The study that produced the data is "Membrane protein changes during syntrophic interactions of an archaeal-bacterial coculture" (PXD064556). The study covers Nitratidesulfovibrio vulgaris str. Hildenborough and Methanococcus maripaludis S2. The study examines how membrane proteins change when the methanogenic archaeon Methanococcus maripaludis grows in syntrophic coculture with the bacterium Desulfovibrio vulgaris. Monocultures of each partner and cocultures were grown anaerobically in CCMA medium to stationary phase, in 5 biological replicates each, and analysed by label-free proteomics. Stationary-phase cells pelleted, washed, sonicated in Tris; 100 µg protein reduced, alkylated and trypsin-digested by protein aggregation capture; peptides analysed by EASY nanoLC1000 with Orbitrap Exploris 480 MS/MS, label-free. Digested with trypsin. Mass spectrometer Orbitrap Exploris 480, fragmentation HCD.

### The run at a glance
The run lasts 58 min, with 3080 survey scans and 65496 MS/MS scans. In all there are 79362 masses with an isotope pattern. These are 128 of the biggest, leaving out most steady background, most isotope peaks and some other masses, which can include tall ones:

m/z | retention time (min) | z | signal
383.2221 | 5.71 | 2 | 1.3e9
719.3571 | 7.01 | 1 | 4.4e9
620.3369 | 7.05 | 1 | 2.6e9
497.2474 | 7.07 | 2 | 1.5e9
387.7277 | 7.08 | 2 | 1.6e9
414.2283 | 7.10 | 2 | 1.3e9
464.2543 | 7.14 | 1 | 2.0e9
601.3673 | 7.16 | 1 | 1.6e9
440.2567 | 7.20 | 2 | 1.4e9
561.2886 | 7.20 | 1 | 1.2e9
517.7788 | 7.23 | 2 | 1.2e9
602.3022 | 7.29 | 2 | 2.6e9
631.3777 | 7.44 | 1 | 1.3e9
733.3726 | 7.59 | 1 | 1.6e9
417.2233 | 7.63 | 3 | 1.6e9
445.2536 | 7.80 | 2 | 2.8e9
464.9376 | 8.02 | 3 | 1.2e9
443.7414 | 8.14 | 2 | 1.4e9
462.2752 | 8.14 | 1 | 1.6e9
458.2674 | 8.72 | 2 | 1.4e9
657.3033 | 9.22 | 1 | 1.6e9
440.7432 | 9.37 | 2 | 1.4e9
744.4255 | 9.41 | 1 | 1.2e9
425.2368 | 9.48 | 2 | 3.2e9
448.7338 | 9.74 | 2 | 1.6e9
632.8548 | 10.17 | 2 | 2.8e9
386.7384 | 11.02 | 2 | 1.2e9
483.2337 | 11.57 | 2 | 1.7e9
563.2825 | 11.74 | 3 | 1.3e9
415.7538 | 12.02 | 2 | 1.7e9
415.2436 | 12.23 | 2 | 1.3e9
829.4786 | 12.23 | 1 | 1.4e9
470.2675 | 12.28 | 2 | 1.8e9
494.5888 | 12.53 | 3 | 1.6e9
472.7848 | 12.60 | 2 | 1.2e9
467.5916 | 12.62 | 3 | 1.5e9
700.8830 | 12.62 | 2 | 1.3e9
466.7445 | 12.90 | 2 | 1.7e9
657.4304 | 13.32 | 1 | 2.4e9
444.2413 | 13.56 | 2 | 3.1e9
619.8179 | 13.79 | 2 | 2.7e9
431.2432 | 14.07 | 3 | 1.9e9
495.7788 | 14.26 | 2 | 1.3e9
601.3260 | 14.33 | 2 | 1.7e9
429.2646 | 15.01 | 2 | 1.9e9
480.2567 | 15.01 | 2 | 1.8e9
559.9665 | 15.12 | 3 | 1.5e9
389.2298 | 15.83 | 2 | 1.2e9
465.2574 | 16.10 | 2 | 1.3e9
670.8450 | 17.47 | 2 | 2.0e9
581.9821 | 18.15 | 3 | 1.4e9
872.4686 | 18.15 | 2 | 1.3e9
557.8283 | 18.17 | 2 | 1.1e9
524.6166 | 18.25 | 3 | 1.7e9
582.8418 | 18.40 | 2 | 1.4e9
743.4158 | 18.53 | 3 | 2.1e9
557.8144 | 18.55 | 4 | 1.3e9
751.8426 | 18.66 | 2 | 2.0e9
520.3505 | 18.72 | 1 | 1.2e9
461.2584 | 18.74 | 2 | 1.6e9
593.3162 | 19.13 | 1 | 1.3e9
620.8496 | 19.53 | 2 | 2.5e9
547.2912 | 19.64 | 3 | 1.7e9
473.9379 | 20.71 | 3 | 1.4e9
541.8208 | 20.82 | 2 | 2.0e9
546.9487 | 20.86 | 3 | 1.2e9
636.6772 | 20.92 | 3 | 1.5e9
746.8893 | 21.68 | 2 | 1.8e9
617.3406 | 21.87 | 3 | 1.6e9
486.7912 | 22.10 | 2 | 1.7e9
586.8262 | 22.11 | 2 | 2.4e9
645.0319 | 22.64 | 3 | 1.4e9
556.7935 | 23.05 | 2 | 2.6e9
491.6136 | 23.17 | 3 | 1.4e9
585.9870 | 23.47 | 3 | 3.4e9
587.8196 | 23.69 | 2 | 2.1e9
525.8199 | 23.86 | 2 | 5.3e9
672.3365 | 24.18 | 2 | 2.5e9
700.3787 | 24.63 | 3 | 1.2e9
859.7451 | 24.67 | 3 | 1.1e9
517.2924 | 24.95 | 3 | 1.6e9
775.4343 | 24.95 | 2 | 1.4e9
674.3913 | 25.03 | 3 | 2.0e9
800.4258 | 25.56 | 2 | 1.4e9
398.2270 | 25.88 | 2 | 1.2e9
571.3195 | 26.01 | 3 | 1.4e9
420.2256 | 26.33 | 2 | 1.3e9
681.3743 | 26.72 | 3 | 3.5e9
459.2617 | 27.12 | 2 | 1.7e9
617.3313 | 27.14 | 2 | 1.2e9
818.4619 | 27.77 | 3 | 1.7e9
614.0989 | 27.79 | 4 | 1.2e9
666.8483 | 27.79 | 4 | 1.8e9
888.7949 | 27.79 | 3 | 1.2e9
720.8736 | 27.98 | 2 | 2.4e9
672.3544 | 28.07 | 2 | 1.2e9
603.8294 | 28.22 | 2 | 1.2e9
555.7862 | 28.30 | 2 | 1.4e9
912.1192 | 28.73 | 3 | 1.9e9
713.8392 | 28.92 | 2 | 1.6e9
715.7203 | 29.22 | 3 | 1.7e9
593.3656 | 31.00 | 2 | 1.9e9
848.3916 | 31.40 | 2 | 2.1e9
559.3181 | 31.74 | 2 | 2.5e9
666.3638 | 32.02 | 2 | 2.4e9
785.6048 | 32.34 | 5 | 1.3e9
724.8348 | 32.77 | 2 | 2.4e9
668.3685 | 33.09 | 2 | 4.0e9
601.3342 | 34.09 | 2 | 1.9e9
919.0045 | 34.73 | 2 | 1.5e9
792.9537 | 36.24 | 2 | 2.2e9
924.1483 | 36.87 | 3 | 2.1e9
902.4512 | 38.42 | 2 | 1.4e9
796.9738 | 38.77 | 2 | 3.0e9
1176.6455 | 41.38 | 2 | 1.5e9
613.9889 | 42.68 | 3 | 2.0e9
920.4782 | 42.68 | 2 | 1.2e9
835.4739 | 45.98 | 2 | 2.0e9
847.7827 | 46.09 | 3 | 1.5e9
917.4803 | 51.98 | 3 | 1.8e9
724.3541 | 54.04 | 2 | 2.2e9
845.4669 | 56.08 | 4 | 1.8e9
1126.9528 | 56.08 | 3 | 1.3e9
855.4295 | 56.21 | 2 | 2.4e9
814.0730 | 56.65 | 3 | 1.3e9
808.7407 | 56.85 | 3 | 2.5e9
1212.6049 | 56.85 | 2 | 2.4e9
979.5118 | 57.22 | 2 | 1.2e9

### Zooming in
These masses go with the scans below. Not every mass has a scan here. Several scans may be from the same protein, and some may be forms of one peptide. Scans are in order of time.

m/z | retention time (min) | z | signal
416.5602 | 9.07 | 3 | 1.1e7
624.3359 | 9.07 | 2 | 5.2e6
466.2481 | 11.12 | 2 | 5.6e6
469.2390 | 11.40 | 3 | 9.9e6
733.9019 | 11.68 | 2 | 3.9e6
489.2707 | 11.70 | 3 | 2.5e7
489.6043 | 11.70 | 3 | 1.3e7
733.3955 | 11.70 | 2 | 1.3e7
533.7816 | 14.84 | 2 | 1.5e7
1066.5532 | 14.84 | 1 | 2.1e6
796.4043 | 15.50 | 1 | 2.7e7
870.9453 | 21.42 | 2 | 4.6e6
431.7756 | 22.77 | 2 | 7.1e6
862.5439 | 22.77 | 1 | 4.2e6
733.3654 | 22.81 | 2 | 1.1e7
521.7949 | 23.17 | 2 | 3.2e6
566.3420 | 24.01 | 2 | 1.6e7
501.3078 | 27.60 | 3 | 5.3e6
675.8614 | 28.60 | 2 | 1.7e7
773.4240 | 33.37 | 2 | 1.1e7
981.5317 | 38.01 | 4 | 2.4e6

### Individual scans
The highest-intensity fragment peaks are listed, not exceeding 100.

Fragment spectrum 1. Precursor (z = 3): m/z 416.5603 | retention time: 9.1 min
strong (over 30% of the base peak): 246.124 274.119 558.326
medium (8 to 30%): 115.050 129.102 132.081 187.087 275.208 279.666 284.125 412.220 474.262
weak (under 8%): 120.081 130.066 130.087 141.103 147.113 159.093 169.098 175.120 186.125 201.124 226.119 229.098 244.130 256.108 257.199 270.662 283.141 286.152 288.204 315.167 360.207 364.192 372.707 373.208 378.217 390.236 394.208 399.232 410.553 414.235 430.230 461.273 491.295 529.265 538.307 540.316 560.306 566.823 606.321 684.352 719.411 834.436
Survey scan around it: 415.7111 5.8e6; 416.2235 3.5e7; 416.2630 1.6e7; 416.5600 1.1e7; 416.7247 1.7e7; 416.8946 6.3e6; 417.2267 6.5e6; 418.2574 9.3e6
Match: DGKIDIDRTSK (confidence 90%)
Matched peaks: [(147.113, "y1 +K"), (491.295, "y4 +RTS"), (606.321, "y5 +D"), (719.411, "y6 +I"), (360.207, "y6^2+"), (834.436, "y7 +D"), (474.262, "y8^2+ +I"), (538.307, "y9^2+ +K"), (566.823, "y10^2+ +G"), (378.217, "y10^3+"), (414.235, "b4"), (529.265, "b5 +D"), (129.102, "y1-H2O"), (130.087, "y1-NH3"), (159.093, "y3-H2O^2+"), (283.141, "b3-H2O"), (284.125, "b3-NH3"), (410.553, "p-H2O^3+")]

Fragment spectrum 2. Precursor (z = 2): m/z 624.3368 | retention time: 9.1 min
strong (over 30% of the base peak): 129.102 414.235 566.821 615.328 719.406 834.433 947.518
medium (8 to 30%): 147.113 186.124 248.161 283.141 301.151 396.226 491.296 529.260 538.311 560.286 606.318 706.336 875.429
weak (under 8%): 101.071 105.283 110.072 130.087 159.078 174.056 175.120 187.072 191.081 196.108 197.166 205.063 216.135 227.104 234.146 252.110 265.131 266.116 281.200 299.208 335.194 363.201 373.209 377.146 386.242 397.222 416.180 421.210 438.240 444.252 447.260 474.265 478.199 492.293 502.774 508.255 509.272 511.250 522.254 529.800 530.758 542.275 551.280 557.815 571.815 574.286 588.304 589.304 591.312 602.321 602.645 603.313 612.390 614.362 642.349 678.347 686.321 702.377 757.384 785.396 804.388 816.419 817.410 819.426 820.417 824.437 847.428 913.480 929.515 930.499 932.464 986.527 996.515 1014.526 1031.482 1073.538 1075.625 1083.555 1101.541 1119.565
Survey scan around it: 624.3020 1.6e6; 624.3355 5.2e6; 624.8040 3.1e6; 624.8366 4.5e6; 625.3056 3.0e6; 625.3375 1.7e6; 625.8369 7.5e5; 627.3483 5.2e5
The same neutral mass as scan 1, in a different charge state and at about the same time. The peaks in common include scan 1's y1, y4, y5, y6, y7, y8^2+, y9^2+ and y10^2+.
Match: DGKIDIDRTSK (confidence 99%)
Matched peaks: [(147.113, "y1 +K"), (234.146, "y2 +S"), (335.194, "y3 +T"), (491.296, "y4 +R"), (606.318, "y5 +D"), (719.406, "y6 +I"), (834.433, "y7 +D"), (947.518, "y8 +I"), (474.265, "y8^2+"), (1075.625, "y9 +K"), (538.311, "y9^2+"), (566.821, "y10^2+ +G"), (301.151, "b3 +DGK"), (414.235, "b4 +I"), (529.260, "b5 +D"), (265.131, "b5^2+"), (642.349, "b6 +I"), (757.384, "b7 +D"), (913.480, "b8 +R"), (1014.526, "b9 +T"), (1101.541, "b10 +S"), (551.280, "b10^2+"), (129.102, "y1-H2O"), (130.087, "y1-NH3"), (216.135, "y2-H2O"), (588.304, "y5-H2O"), (589.304, "y5-NH3"), (702.377, "y6-NH3"), (816.419, "y7-H2O"), (817.410, "y7-NH3"), (929.515, "y8-H2O"), (930.499, "y8-NH3"), (529.800, "y9-NH3^2+"), (557.815, "y10-H2O^2+"), (283.141, "b3-H2O"), (396.226, "b4-H2O"), (511.250, "b5-H2O"), (996.515, "b9-H2O"), (1083.555, "b10-H2O"), (542.275, "b10-H2O^2+"), (386.242, "a4"), (986.527, "a9"), (615.328, "p-H2O^2+"), (186.124, "GK internal"), (299.208, "GKI internal")]

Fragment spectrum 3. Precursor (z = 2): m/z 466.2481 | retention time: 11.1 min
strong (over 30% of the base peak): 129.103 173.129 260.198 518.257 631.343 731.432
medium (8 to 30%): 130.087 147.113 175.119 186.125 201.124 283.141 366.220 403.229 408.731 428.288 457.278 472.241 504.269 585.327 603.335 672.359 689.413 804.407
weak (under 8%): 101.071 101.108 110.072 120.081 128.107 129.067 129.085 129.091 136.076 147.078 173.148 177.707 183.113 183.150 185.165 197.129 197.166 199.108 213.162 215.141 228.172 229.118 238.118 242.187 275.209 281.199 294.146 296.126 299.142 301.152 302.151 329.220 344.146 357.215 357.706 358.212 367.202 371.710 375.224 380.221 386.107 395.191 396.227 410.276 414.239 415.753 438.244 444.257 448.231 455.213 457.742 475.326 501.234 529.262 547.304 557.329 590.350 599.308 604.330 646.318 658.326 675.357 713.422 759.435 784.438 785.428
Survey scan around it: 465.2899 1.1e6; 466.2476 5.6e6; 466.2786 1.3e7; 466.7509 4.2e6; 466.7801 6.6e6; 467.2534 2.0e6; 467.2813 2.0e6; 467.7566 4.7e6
Relative to scan 2, the neutral mass is about 316.18 Da lighter. The peaks in common include that scan's b3, b4 and b5. Shifted by that mass: that scan's y4 to 175.119 (y1 here), y6 to 403.229 (y3 here), y7 to 518.257 (y4 here), y8 to 631.343 (y5 here), y9 to 759.435 (y6 here).
Match: DGKIDIDR (confidence 99%)
Matched peaks: [(175.119, "y1 +R"), (403.229, "y3 +ID"), (518.257, "y4 +D"), (631.343, "y5 +I"), (759.435, "y6 +K"), (380.221, "y6^2+"), (408.731, "y7^2+ +G"), (301.152, "b3 +DGK"), (414.239, "b4 +I"), (529.262, "b5 +D"), (501.234, "y4-NH3"), (371.710, "y6-NH3^2+"), (283.141, "b3-H2O"), (396.227, "b4-H2O"), (199.108, "b4-NH3^2+"), (344.146, "DID internal"), (357.215, "KID internal"), (101.108, "imm(K)")]

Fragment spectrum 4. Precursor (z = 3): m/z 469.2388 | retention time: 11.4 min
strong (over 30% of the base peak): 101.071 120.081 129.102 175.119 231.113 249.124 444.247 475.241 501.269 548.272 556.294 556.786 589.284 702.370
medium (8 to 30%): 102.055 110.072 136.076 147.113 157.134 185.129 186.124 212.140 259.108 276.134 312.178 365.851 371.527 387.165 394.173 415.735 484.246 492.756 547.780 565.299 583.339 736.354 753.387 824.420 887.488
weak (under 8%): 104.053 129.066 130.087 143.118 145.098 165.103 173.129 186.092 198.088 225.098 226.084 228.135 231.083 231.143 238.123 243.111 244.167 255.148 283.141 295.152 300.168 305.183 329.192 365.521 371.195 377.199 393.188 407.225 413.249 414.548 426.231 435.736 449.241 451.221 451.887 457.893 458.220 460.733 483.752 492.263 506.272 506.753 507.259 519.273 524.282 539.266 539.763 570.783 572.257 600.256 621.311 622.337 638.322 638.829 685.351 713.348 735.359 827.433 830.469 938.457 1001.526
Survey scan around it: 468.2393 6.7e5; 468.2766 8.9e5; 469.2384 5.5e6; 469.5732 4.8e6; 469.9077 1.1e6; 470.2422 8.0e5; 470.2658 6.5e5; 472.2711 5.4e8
Match: EFQNGKLNYHR (confidence 99%)
Matched peaks: [(175.119, "y1 +R"), (312.178, "y2 +H"), (475.241, "y3 +Y"), (238.123, "y3^2+"), (589.284, "y4 +N"), (702.370, "y5 +L"), (830.469, "y6 +K"), (415.735, "y6^2+"), (887.488, "y7 +G"), (444.247, "y7^2+"), (1001.526, "y8 +N"), (501.269, "y8^2+"), (565.299, "y9^2+ +Q"), (377.199, "y9^3+"), (638.829, "y10^2+ +F"), (295.152, "y2-NH3"), (458.220, "y3-NH3"), (572.257, "y4-NH3"), (407.225, "y6-NH3^2+"), (435.736, "y7-NH3^2+"), (492.756, "y8-NH3^2+"), (556.786, "y9-NH3^2+"), (259.108, "b2-H2O"), (387.165, "b3-H2O"), (102.055, "a1"), (249.124, "a2"), (186.124, "GK internal"), (228.135, "LN internal"), (243.111, "QN internal"), (276.134, "FQ internal"), (300.168, "NGK internal"), (413.249, "NGKL internal"), (101.071, "imm(Q)"), (110.072, "imm(H)"), (120.081, "imm(F)"), (136.076, "imm(Y)")]

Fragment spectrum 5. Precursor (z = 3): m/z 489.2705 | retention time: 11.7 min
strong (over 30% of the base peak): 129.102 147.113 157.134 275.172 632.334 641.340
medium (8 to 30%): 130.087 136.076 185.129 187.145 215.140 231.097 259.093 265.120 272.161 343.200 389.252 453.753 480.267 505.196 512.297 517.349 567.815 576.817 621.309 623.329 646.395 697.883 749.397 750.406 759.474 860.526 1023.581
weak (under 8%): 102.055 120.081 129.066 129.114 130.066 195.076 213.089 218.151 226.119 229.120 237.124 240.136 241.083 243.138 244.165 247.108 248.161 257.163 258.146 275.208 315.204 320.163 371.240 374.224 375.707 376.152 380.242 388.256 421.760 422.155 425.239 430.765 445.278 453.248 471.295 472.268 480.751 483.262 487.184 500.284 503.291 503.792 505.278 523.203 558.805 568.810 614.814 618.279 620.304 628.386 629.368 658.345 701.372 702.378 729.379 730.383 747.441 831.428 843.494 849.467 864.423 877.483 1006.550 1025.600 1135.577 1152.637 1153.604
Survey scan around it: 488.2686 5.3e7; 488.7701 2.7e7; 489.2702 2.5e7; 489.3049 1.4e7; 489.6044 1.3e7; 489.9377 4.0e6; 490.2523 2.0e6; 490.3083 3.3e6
Match: ALEEYTIEKNKK (confidence 99%)
Matched peaks: [(147.113, "y1 +K"), (275.208, "y2 +K"), (389.252, "y3 +N"), (517.349, "y4 +K"), (646.395, "y5 +E"), (759.474, "y6 +I"), (380.242, "y6^2+"), (860.526, "y7 +T"), (430.765, "y7^2+"), (1023.581, "y8 +Y"), (512.297, "y8^2+"), (1152.637, "y9 +E"), (576.817, "y9^2+"), (641.340, "y10^2+ +E"), (697.883, "y11^2+ +L"), (185.129, "b2 +AL"), (129.102, "y1-H2O"), (130.087, "y1-NH3"), (628.386, "y5-H2O"), (629.368, "y5-NH3"), (371.240, "y6-H2O^2+"), (843.494, "y7-NH3"), (421.760, "y7-H2O^2+"), (1006.550, "y8-NH3"), (503.291, "y8-H2O^2+"), (567.815, "y9-H2O^2+"), (632.334, "y10-H2O^2+"), (157.134, "a2"), (483.262, "p-H2O^3+"), (187.145, "TI-CO internal"), (215.140, "TI internal"), (231.097, "EE-CO internal"), (237.124, "YT-CO internal"), (240.136, "EK-H2O internal"), (241.083, "EE-H2O internal"), (247.108, "YT-H2O internal"), (258.146, "EK internal"), (259.093, "EE internal"), (265.120, "YT internal"), (422.155, "EEY internal"), (500.284, "EKNK internal"), (523.203, "EEYT internal"), (102.055, "imm(E)"), (136.076, "imm(Y)")]

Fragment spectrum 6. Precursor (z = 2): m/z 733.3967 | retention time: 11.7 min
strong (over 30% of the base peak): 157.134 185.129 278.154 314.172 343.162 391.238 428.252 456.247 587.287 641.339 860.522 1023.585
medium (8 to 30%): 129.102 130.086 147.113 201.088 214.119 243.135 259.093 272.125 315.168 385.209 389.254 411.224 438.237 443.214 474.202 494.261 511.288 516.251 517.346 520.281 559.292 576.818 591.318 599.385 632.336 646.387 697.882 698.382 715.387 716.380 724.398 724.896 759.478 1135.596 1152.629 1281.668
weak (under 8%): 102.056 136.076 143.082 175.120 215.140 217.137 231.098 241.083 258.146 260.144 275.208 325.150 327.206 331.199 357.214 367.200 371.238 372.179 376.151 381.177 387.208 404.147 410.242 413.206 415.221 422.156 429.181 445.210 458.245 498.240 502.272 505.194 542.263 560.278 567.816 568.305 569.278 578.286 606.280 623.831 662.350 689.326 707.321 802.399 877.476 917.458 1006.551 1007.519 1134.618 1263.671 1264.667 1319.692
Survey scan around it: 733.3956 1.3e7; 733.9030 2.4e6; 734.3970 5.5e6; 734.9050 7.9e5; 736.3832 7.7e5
Same neutral mass as scan 5, in a different charge state and at about the same time. Recurring here: scan 5's y5, y6, y7, y8, y9, y9^2+, y10^2+ and y11^2+.
Match: ALEEYTIEKNKK (confidence 90%)
Matched peaks: [(147.113, "y1 +K"), (275.208, "y2 +K"), (389.254, "y3 +N"), (517.346, "y4 +K"), (646.387, "y5 +E"), (759.478, "y6 +I"), (860.522, "y7 +T"), (1023.585, "y8 +Y"), (1152.629, "y9 +E"), (576.818, "y9^2+"), (1281.668, "y10 +E"), (641.339, "y10^2+"), (697.882, "y11^2+ +L"), (185.129, "b2 +AL"), (314.172, "b3 +E"), (443.214, "b4 +E"), (606.280, "b5 +Y"), (707.321, "b6 +T"), (1319.692, "b11"), (129.102, "y1-H2O"), (130.086, "y1-NH3"), (371.238, "y6-H2O^2+"), (1006.551, "y8-NH3"), (1134.618, "y9-H2O"), (1135.596, "y9-NH3"), (567.816, "y9-H2O^2+"), (568.305, "y9-NH3^2+"), (1263.671, "y10-H2O"), (632.336, "y10-H2O^2+"), (802.399, "b7-H2O"), (157.134, "a2"), (415.221, "a4"), (578.286, "a5"), (724.398, "p-H2O^2+"), (215.140, "TI internal"), (231.098, "EE-CO internal"), (241.083, "EE-H2O internal"), (243.135, "LE internal"), (258.146, "EK internal"), (259.093, "EE internal"), (372.179, "LEE internal"), (404.147, "EEY-H2O internal"), (422.156, "EEY internal"), (102.056, "imm(E)"), (136.076, "imm(Y)"), (698.382, "y11^2+ isotope"), (724.896, "p-H2O^2+ isotope"), (1264.667, "y10-H2O isotope")]

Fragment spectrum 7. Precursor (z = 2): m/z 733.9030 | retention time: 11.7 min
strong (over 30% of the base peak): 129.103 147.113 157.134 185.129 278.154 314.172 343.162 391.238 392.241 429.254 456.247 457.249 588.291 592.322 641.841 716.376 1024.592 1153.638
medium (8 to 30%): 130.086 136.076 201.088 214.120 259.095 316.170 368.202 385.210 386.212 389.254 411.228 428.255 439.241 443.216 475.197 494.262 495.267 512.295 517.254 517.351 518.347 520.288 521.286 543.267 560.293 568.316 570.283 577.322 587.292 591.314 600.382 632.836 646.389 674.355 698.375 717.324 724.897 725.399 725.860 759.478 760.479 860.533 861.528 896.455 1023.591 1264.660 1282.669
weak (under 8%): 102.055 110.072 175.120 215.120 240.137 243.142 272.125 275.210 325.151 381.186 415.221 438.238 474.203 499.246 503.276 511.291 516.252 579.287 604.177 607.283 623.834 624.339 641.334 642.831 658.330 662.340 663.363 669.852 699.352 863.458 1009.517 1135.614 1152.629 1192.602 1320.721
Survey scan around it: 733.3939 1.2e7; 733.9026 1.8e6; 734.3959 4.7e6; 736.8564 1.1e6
Match: ALEEYTIEKNKK picked at isotope +1 (confidence 99%)
Matched peaks: [(147.113, "y1 +K"), (275.210, "y2 +K"), (389.254, "y3 +N"), (517.351, "y4 +K"), (646.389, "y5 +E"), (759.478, "y6 +I"), (860.533, "y7 +T"), (1023.591, "y8 +Y"), (512.295, "y8^2+"), (1152.629, "y9 +E"), (641.334, "y10^2+ +E"), (185.129, "b2 +AL"), (314.172, "b3 +E"), (443.216, "b4 +E"), (129.103, "y1-H2O"), (130.086, "y1-NH3"), (1135.614, "y9-NH3"), (1264.660, "y10-NH3"), (632.836, "y10-NH3^2+"), (587.292, "b10-H2O^2+"), (157.134, "a2"), (415.221, "a4"), (724.897, "p-NH3^2+"), (102.055, "imm(E)"), (136.076, "imm(Y)"), (641.841, "y10^2+ isotope"), (725.399, "p-NH3^2+ isotope"), (760.479, "y6 isotope"), (1024.592, "y8 isotope"), (1153.638, "y9 isotope")]

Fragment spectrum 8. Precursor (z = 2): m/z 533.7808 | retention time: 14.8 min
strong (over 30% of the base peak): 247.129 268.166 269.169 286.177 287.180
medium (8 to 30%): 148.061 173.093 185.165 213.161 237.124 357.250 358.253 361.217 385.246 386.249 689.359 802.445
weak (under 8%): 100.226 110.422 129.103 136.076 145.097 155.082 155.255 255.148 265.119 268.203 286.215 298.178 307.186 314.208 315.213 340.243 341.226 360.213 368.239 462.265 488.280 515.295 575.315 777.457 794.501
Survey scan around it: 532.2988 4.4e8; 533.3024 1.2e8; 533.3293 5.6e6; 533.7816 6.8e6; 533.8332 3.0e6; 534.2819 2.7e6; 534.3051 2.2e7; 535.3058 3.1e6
Match: TYLNSNNIK (confidence 90%)
Matched peaks: [(488.280, "y4"), (575.315, "y5 +S"), (689.359, "y6 +N"), (802.445, "y7 +L"), (265.119, "b2 +TY"), (129.103, "y1-H2O"), (237.124, "a2"), (136.076, "imm(Y)")]

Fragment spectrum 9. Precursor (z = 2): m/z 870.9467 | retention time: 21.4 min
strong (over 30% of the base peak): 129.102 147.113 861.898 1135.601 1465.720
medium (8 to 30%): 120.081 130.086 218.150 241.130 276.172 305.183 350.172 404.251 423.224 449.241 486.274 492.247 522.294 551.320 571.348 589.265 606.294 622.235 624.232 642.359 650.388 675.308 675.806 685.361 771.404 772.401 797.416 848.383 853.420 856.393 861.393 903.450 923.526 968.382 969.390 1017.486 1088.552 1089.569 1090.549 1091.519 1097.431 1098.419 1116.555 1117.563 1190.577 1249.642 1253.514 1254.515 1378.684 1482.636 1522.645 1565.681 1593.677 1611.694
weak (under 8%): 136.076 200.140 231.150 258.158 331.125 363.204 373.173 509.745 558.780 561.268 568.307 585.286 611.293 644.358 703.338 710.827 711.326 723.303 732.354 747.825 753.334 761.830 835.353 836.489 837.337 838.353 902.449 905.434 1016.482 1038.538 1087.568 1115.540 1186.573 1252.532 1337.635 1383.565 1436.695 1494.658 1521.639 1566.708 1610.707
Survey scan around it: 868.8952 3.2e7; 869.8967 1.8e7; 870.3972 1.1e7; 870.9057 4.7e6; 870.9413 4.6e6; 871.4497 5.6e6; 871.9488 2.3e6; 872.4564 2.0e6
Match: FKSENPDSSVVFVSAK (confidence 99%)
Matched peaks: [(147.113, "y1 +K"), (218.150, "y2 +A"), (305.183, "y3 +S"), (404.251, "y4 +V"), (551.320, "y5 +F"), (650.388, "y6 +V"), (836.489, "y8 +SV"), (923.526, "y9 +S"), (1038.538, "y10 +D"), (1135.601, "y11 +P"), (568.307, "y11^2+"), (1249.642, "y12 +N"), (1378.684, "y13 +E"), (1465.720, "y14 +S"), (797.416, "y15^2+ +K"), (276.172, "b2 +FK"), (363.204, "b3 +S"), (492.247, "b4 +E"), (606.294, "b5 +N"), (703.338, "b6 +P"), (1190.577, "b11"), (1337.635, "b12 +F"), (1436.695, "b13 +V"), (129.102, "y1-H2O"), (130.086, "y1-NH3"), (200.140, "y2-H2O"), (258.158, "b2-H2O"), (589.265, "b5-NH3"), (331.125, "SEN internal"), (585.286, "PDSSVV internal"), (120.081, "imm(F)")]

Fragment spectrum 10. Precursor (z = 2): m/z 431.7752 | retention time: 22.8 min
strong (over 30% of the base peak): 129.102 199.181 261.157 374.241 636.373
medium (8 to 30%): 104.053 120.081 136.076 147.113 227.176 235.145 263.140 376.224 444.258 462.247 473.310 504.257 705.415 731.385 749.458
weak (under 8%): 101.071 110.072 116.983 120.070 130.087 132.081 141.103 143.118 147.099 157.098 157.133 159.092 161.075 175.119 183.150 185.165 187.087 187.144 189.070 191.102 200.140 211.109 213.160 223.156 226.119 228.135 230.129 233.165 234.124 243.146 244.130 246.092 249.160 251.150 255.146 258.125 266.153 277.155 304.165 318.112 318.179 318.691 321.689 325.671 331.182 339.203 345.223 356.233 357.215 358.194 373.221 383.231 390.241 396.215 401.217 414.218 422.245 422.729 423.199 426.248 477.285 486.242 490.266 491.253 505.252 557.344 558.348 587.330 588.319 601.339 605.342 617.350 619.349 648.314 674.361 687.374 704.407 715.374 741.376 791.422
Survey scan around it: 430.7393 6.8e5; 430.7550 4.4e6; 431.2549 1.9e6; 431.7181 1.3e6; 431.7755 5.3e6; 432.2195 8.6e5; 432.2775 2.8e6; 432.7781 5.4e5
Match: LIYVINK (confidence 85%); or ILYVLNK (confidence 10%)
Mass alone cannot separate the I and L versions.
Matched peaks (first sequence): [(147.113, "y1 +K"), (261.157, "y2 +N"), (374.241, "y3 +I"), (473.310, "y4 +V"), (636.373, "y5 +Y"), (318.691, "y5^2+"), (749.458, "y6 +I"), (227.176, "b2 +LI"), (390.241, "b3 +Y"), (129.102, "y1-H2O"), (130.087, "y1-NH3"), (243.146, "y2-H2O"), (244.130, "y2-NH3"), (356.233, "y3-H2O"), (357.215, "y3-NH3"), (619.349, "y5-NH3"), (199.181, "a2"), (185.165, "VI-CO internal"), (200.140, "IN-CO internal"), (213.160, "VI internal"), (228.135, "IN internal"), (235.145, "YV-CO internal"), (249.160, "IY-CO internal"), (263.140, "YV internal"), (277.155, "IY internal"), (376.224, "IYV internal"), (490.266, "YVIN internal"), (136.076, "imm(Y)")]

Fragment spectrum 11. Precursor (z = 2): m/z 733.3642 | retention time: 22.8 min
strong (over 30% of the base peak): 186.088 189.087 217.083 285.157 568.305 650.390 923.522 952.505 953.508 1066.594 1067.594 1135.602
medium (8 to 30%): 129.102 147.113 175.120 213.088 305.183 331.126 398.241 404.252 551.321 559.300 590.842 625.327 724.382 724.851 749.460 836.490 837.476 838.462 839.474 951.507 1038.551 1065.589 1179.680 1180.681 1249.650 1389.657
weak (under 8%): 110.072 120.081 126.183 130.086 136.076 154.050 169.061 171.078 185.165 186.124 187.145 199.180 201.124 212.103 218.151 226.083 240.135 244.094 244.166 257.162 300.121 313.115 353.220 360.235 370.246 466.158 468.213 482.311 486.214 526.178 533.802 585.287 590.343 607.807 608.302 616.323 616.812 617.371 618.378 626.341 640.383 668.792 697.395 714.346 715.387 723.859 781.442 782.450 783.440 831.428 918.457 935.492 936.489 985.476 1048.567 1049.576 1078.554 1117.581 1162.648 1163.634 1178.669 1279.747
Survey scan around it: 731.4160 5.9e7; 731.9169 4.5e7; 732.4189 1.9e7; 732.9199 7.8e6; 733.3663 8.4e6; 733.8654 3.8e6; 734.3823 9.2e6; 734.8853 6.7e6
Compared with scan 9, the neutral mass is about 275.16 Da lighter. The peaks in common include scan 9's y5, y6, y8, y9, y10, y11, y11^2+ and y12. Moved by the same mass: that scan's b4 to 217.083 (b2 here), b5 to 331.126 (b3 here).
Match: SENPDSSVVFVSAK (confidence 99%)
Matched peaks: [(147.113, "y1 +K"), (218.151, "y2 +A"), (305.183, "y3 +S"), (404.252, "y4 +V"), (551.321, "y5 +F"), (650.390, "y6 +V"), (749.460, "y7 +V"), (836.490, "y8 +S"), (923.522, "y9 +S"), (1038.551, "y10 +D"), (1135.602, "y11 +P"), (568.305, "y11^2+"), (1249.650, "y12 +N"), (625.327, "y12^2+"), (217.083, "b2 +SE"), (331.126, "b3 +N"), (129.102, "y1-H2O"), (130.086, "y1-NH3"), (201.124, "y2-NH3"), (559.300, "y11-H2O^2+"), (616.323, "y12-H2O^2+"), (616.812, "y12-NH3^2+"), (313.115, "b3-H2O"), (526.178, "b5-NH3"), (189.087, "a2"), (724.851, "p-NH3^2+"), (212.103, "NP internal"), (213.088, "PD internal"), (226.083, "EN-H2O internal"), (244.094, "EN internal"), (300.121, "PDS internal"), (585.287, "PDSSVV internal"), (120.081, "imm(F)")]

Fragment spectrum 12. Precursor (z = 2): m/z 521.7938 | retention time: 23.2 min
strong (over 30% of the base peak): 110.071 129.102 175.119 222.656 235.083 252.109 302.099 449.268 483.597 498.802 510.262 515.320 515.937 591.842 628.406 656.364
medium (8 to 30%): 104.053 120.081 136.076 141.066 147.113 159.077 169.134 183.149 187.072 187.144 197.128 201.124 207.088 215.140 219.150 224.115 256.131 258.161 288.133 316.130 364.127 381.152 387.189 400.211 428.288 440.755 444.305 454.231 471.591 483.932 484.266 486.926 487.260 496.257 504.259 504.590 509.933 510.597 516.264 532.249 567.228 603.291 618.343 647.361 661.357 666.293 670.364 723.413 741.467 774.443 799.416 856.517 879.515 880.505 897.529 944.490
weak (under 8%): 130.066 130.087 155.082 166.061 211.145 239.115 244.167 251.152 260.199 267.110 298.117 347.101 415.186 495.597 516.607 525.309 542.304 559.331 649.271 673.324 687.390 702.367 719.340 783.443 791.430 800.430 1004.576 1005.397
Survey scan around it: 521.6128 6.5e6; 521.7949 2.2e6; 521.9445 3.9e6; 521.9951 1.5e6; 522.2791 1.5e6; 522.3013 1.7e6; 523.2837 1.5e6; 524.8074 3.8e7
Match: ADDIISPALK (confidence 99%)
Matched peaks: [(147.113, "y1 +K"), (260.199, "y2 +L"), (428.288, "y4 +PA"), (515.320, "y5 +S"), (258.161, "y5^2+"), (628.406, "y6 +I"), (856.517, "y8 +DI"), (187.072, "b2 +AD"), (302.099, "b3 +D"), (415.186, "b4 +I"), (129.102, "y1-H2O"), (130.087, "y1-NH3"), (510.262, "b5-H2O"), (159.077, "a2"), (387.189, "a4")]
Likely also present: NHEWVPIQDLRR (3+, m/z 521.61): y1 175.119, b2 252.109, b3 381.152, y3 444.305, y4 559.331, y5 687.390, y7 897.529

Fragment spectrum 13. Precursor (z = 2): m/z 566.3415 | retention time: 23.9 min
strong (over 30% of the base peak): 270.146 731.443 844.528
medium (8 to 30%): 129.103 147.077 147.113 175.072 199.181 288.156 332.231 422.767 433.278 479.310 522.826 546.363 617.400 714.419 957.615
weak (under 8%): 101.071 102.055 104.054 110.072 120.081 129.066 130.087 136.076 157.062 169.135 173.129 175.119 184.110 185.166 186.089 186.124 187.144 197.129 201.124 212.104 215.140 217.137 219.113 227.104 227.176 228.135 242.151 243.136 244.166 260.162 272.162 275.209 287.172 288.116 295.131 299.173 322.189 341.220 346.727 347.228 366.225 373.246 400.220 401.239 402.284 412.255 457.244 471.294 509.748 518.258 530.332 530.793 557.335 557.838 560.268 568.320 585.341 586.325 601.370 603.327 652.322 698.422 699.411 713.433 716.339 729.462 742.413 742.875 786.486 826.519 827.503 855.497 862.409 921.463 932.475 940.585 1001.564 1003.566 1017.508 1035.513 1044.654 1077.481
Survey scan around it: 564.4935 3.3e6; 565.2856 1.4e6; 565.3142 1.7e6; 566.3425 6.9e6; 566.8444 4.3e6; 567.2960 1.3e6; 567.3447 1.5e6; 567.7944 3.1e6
Match: SSIINALTGKK (confidence 99%)
Matched peaks: [(147.113, "y1 +K"), (275.209, "y2 +K"), (332.231, "y3 +G"), (433.278, "y4 +T"), (546.363, "y5 +L"), (617.400, "y6 +A"), (731.443, "y7 +N"), (366.225, "y7^2+"), (844.528, "y8 +I"), (422.767, "y8^2+"), (957.615, "y9 +I"), (479.310, "y9^2+"), (1044.654, "y10 +S"), (522.826, "y10^2+"), (175.072, "b2 +SS"), (288.156, "b3 +I"), (401.239, "b4 +I"), (586.325, "b6 +NA"), (699.411, "b7 +L"), (129.103, "y1-H2O"), (130.087, "y1-NH3"), (713.433, "y7-H2O"), (714.419, "y7-NH3"), (826.519, "y8-H2O"), (827.503, "y8-NH3"), (940.585, "y9-NH3"), (157.062, "b2-H2O"), (270.146, "b3-H2O"), (147.077, "a2"), (260.162, "a3"), (373.246, "a4"), (557.335, "p-H2O^2+"), (173.129, "SI-CO internal"), (186.089, "NA internal"), (186.124, "GK internal"), (187.144, "LT-CO internal"), (197.129, "LT-H2O internal"), (199.181, "II-CO internal"), (201.124, "SI internal"), (215.140, "LT internal"), (227.176, "II internal"), (228.135, "IN internal"), (272.162, "LTG internal"), (287.172, "TGK internal"), (299.173, "INA internal"), (341.220, "IIN internal"), (400.220, "NALT internal"), (412.255, "IINA internal"), (557.838, "p-H2O^2+ isotope")]

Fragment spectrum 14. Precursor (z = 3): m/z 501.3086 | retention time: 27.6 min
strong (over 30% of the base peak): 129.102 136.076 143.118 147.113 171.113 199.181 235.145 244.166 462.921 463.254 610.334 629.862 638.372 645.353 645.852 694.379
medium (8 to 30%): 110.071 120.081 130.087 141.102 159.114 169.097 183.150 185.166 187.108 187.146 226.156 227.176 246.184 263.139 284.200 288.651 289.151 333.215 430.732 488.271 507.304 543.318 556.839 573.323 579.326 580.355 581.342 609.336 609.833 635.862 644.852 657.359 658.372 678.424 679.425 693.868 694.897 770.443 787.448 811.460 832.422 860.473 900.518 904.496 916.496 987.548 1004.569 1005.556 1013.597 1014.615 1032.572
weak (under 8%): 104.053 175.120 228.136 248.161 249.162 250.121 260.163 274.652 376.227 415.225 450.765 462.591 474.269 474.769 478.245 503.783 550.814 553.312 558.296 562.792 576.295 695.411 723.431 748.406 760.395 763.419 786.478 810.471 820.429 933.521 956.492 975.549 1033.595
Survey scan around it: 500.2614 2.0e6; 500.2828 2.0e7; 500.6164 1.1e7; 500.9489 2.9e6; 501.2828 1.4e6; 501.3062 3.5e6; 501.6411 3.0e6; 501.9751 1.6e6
Compared with scan 10, this peptide measures about 639.37 Da heavier. The peaks in common include that scan's b2 and y1. Moved by the same mass, divided by the ion's charge: scan 10's y2 to 900.518 (y8 here), y3 to 1013.597 (y9 here), y5^2+ to 638.372 (y11^2+ here).
Match: LIYVINKSDLVPK (confidence 99%)
Matched peaks: [(147.113, "y1 +K"), (244.166, "y2 +P"), (658.372, "y6"), (786.478, "y7 +K"), (900.518, "y8 +N"), (450.765, "y8^2+"), (1013.597, "y9 +I"), (507.304, "y9^2+"), (556.839, "y10^2+ +V"), (638.372, "y11^2+ +Y"), (227.176, "b2 +LI"), (129.102, "y1-H2O"), (130.087, "y1-NH3"), (226.156, "y2-H2O"), (199.181, "a2"), (136.076, "imm(Y)")]

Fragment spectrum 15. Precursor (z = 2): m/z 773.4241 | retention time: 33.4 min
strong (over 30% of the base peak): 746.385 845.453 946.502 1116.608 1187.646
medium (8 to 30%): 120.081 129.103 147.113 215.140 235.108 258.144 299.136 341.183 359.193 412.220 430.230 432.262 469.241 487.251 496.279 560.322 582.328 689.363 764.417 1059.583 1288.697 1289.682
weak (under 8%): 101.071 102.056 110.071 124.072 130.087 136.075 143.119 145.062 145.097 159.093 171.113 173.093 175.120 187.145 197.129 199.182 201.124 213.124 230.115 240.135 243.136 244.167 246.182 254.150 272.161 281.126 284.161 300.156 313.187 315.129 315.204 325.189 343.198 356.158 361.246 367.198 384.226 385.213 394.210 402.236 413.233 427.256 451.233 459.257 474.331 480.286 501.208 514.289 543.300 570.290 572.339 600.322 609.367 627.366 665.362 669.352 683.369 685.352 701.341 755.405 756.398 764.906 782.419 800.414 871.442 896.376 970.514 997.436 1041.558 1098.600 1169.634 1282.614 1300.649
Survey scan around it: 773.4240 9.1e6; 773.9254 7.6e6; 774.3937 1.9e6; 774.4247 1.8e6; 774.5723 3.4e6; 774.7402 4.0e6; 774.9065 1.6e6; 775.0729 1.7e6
Match: SGLTAGLTVGEQWVK (confidence 99%)
Matched peaks: [(147.113, "y1 +K"), (246.182, "y2 +V"), (432.262, "y3 +W"), (560.322, "y4 +Q"), (689.363, "y5 +E"), (746.385, "y6 +G"), (845.453, "y7 +V"), (946.502, "y8 +T"), (1059.583, "y9 +L"), (1116.608, "y10 +G"), (1187.646, "y11 +A"), (1288.697, "y12 +T"), (145.062, "b2 +SG"), (258.144, "b3 +L"), (359.193, "b4 +T"), (430.230, "b5 +A"), (487.251, "b6 +G"), (1300.649, "b13"), (129.103, "y1-H2O"), (130.087, "y1-NH3"), (1098.600, "y10-H2O"), (1169.634, "y11-H2O"), (240.135, "b3-H2O"), (341.183, "b4-H2O"), (412.220, "b5-H2O"), (469.241, "b6-H2O"), (582.328, "b7-H2O"), (683.369, "b8-H2O"), (402.236, "a5"), (459.257, "a6"), (764.417, "p-H2O^2+"), (764.906, "p-NH3^2+"), (143.119, "GL-CO internal"), (145.097, "TA-CO internal"), (171.113, "GL internal"), (173.093, "TA internal"), (187.145, "LT-CO internal"), (197.129, "LT-H2O internal"), (201.124, "TV internal"), (215.140, "LT internal"), (230.115, "TAG internal"), (254.150, "GLT-H2O internal"), (272.161, "GLT internal"), (315.129, "GEQ internal"), (343.198, "GLTA internal"), (501.208, "GEQW internal"), (101.071, "imm(Q)"), (102.056, "imm(E)"), (159.093, "imm(W)")]

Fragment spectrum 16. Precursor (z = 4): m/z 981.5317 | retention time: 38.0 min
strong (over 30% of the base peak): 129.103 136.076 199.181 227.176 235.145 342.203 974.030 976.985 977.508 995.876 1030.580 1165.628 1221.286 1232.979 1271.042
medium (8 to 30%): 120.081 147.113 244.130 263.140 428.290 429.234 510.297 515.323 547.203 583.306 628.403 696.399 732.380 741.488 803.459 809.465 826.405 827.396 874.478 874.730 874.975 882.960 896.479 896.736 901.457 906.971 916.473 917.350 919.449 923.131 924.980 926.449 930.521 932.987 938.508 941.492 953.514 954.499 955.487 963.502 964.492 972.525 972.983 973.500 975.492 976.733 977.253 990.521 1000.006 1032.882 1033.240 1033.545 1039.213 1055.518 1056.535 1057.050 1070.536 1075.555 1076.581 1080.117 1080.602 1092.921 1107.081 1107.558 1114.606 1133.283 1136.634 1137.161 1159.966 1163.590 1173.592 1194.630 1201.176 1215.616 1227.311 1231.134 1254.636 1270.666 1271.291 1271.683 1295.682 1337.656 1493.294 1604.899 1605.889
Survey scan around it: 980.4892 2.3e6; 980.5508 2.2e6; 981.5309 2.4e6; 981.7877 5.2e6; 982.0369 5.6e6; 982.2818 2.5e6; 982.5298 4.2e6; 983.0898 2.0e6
Compared with scan 12, this peptide measures about 2880.52 Da heavier. Recurring here: that scan's y1, y4, y5 and y6.
Match: LLDSPGIIEPKDEDELVISGALRYEKADDIISPALK (confidence 99%)
Matched peaks: [(147.113, "y1 +K"), (428.290, "y4 +PAL"), (515.323, "y5 +S"), (628.403, "y6 +I"), (741.488, "y7 +I"), (930.521, "y17^2+"), (974.030, "y18^2+ +S"), (1030.580, "y19^2+ +I"), (1080.117, "y20^2+ +V"), (1136.634, "y21^2+ +L"), (1201.176, "y22^2+ +E"), (963.502, "y26^3+"), (1493.294, "y27^2+ +P"), (995.876, "y27^3+"), (1076.581, "y29^3+ +IE"), (1133.283, "y31^3+ +GI"), (1165.628, "y32^3+ +P"), (1194.630, "y33^3+ +S"), (1232.979, "y34^3+ +D"), (1270.666, "y35^3+ +L"), (227.176, "b2 +LL"), (342.203, "b3 +D"), (429.234, "b4 +S"), (583.306, "b6 +PG"), (696.399, "b7 +I"), (809.465, "b8 +I"), (938.508, "b9 +E"), (826.405, "b15^2+"), (882.960, "b16^2+ +L"), (129.103, "y1-H2O"), (953.514, "y9-H2O"), (954.499, "y9-NH3"), (199.181, "a2"), (977.253, "p-NH3^4+"), (244.130, "KD internal"), (136.076, "imm(Y)"), (977.508, "p-NH3^4+ isotope")]

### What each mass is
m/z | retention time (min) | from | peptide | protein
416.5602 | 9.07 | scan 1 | DGKIDIDRTSK | Solute-binding protein/glutamate receptor:ATP/GTP-binding site motif A (P-loop):GTP-binding protein, HSR1-related:GTP-binding (Q6LXL6)
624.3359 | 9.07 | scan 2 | DGKIDIDRTSK | Solute-binding protein/glutamate receptor:ATP/GTP-binding site motif A (P-loop):GTP-binding protein, HSR1-related:GTP-binding (Q6LXL6)
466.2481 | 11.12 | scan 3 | DGKIDIDR | Solute-binding protein/glutamate receptor:ATP/GTP-binding site motif A (P-loop):GTP-binding protein, HSR1-related:GTP-binding (Q6LXL6)
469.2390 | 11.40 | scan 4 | EFQNGKLNYHR | Solute-binding protein/glutamate receptor:ATP/GTP-binding site motif A (P-loop):GTP-binding protein, HSR1-related:GTP-binding (Q6LXL6)
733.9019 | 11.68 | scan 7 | ALEEYTIEKNKK picked at isotope +1 | Solute-binding protein/glutamate receptor:ATP/GTP-binding site motif A (P-loop):GTP-binding protein, HSR1-related:GTP-binding (Q6LXL6)
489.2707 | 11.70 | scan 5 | ALEEYTIEKNKK | Solute-binding protein/glutamate receptor:ATP/GTP-binding site motif A (P-loop):GTP-binding protein, HSR1-related:GTP-binding (Q6LXL6)
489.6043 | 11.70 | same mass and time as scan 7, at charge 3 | ALEEYTIEKNKK picked at isotope +1 | Solute-binding protein/glutamate receptor:ATP/GTP-binding site motif A (P-loop):GTP-binding protein, HSR1-related:GTP-binding (Q6LXL6)
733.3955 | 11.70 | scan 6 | ALEEYTIEKNKK | Solute-binding protein/glutamate receptor:ATP/GTP-binding site motif A (P-loop):GTP-binding protein, HSR1-related:GTP-binding (Q6LXL6)
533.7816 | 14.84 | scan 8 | TYLNSNNIK | Solute-binding protein/glutamate receptor:ATP/GTP-binding site motif A (P-loop):GTP-binding protein, HSR1-related:GTP-binding (Q6LXL6)
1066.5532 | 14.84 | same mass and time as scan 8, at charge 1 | TYLNSNNIK | Solute-binding protein/glutamate receptor:ATP/GTP-binding site motif A (P-loop):GTP-binding protein, HSR1-related:GTP-binding (Q6LXL6)
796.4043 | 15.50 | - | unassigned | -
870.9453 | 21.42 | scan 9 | FKSENPDSSVVFVSAK | Solute-binding protein/glutamate receptor:ATP/GTP-binding site motif A (P-loop):GTP-binding protein, HSR1-related:GTP-binding (Q6LXL6)
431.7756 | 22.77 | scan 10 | LIYVINK | Solute-binding protein/glutamate receptor:ATP/GTP-binding site motif A (P-loop):GTP-binding protein, HSR1-related:GTP-binding (Q6LXL6)
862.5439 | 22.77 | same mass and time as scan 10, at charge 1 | LIYVINK | Solute-binding protein/glutamate receptor:ATP/GTP-binding site motif A (P-loop):GTP-binding protein, HSR1-related:GTP-binding (Q6LXL6)
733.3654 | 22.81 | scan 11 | SENPDSSVVFVSAK | Solute-binding protein/glutamate receptor:ATP/GTP-binding site motif A (P-loop):GTP-binding protein, HSR1-related:GTP-binding (Q6LXL6)
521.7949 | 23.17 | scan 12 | ADDIISPALK | Solute-binding protein/glutamate receptor:ATP/GTP-binding site motif A (P-loop):GTP-binding protein, HSR1-related:GTP-binding (Q6LXL6)
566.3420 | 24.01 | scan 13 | SSIINALTGKK | Solute-binding protein/glutamate receptor:ATP/GTP-binding site motif A (P-loop):GTP-binding protein, HSR1-related:GTP-binding (Q6LXL6)
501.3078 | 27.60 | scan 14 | LIYVINKSDLVPK | Solute-binding protein/glutamate receptor:ATP/GTP-binding site motif A (P-loop):GTP-binding protein, HSR1-related:GTP-binding (Q6LXL6)
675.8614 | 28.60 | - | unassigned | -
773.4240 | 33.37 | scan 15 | SGLTAGLTVGEQWVK | Solute-binding protein/glutamate receptor:ATP/GTP-binding site motif A (P-loop):GTP-binding protein, HSR1-related:GTP-binding (Q6LXL6)
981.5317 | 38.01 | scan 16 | LLDSPGIIEPKDEDELVISGALRYEKADDIISPALK | Solute-binding protein/glutamate receptor:ATP/GTP-binding site motif A (P-loop):GTP-binding protein, HSR1-related:GTP-binding (Q6LXL6)

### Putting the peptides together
- Scans 1, 2, 3, 4, 5, 6, 7, 8, 9, 10, 11, 12, 13, 14, 15 and 16: 13 peptides of Solute-binding protein/glutamate receptor:ATP/GTP-binding site motif A (P-loop):GTP-binding protein, HSR1-related:GTP-binding (MMP1334, Q6LXL6). These scans cover residues 50-74, 84-99, 113-121, 136-146, 150-164, 171-206, 249-259 and 264-274 of its 384 residues.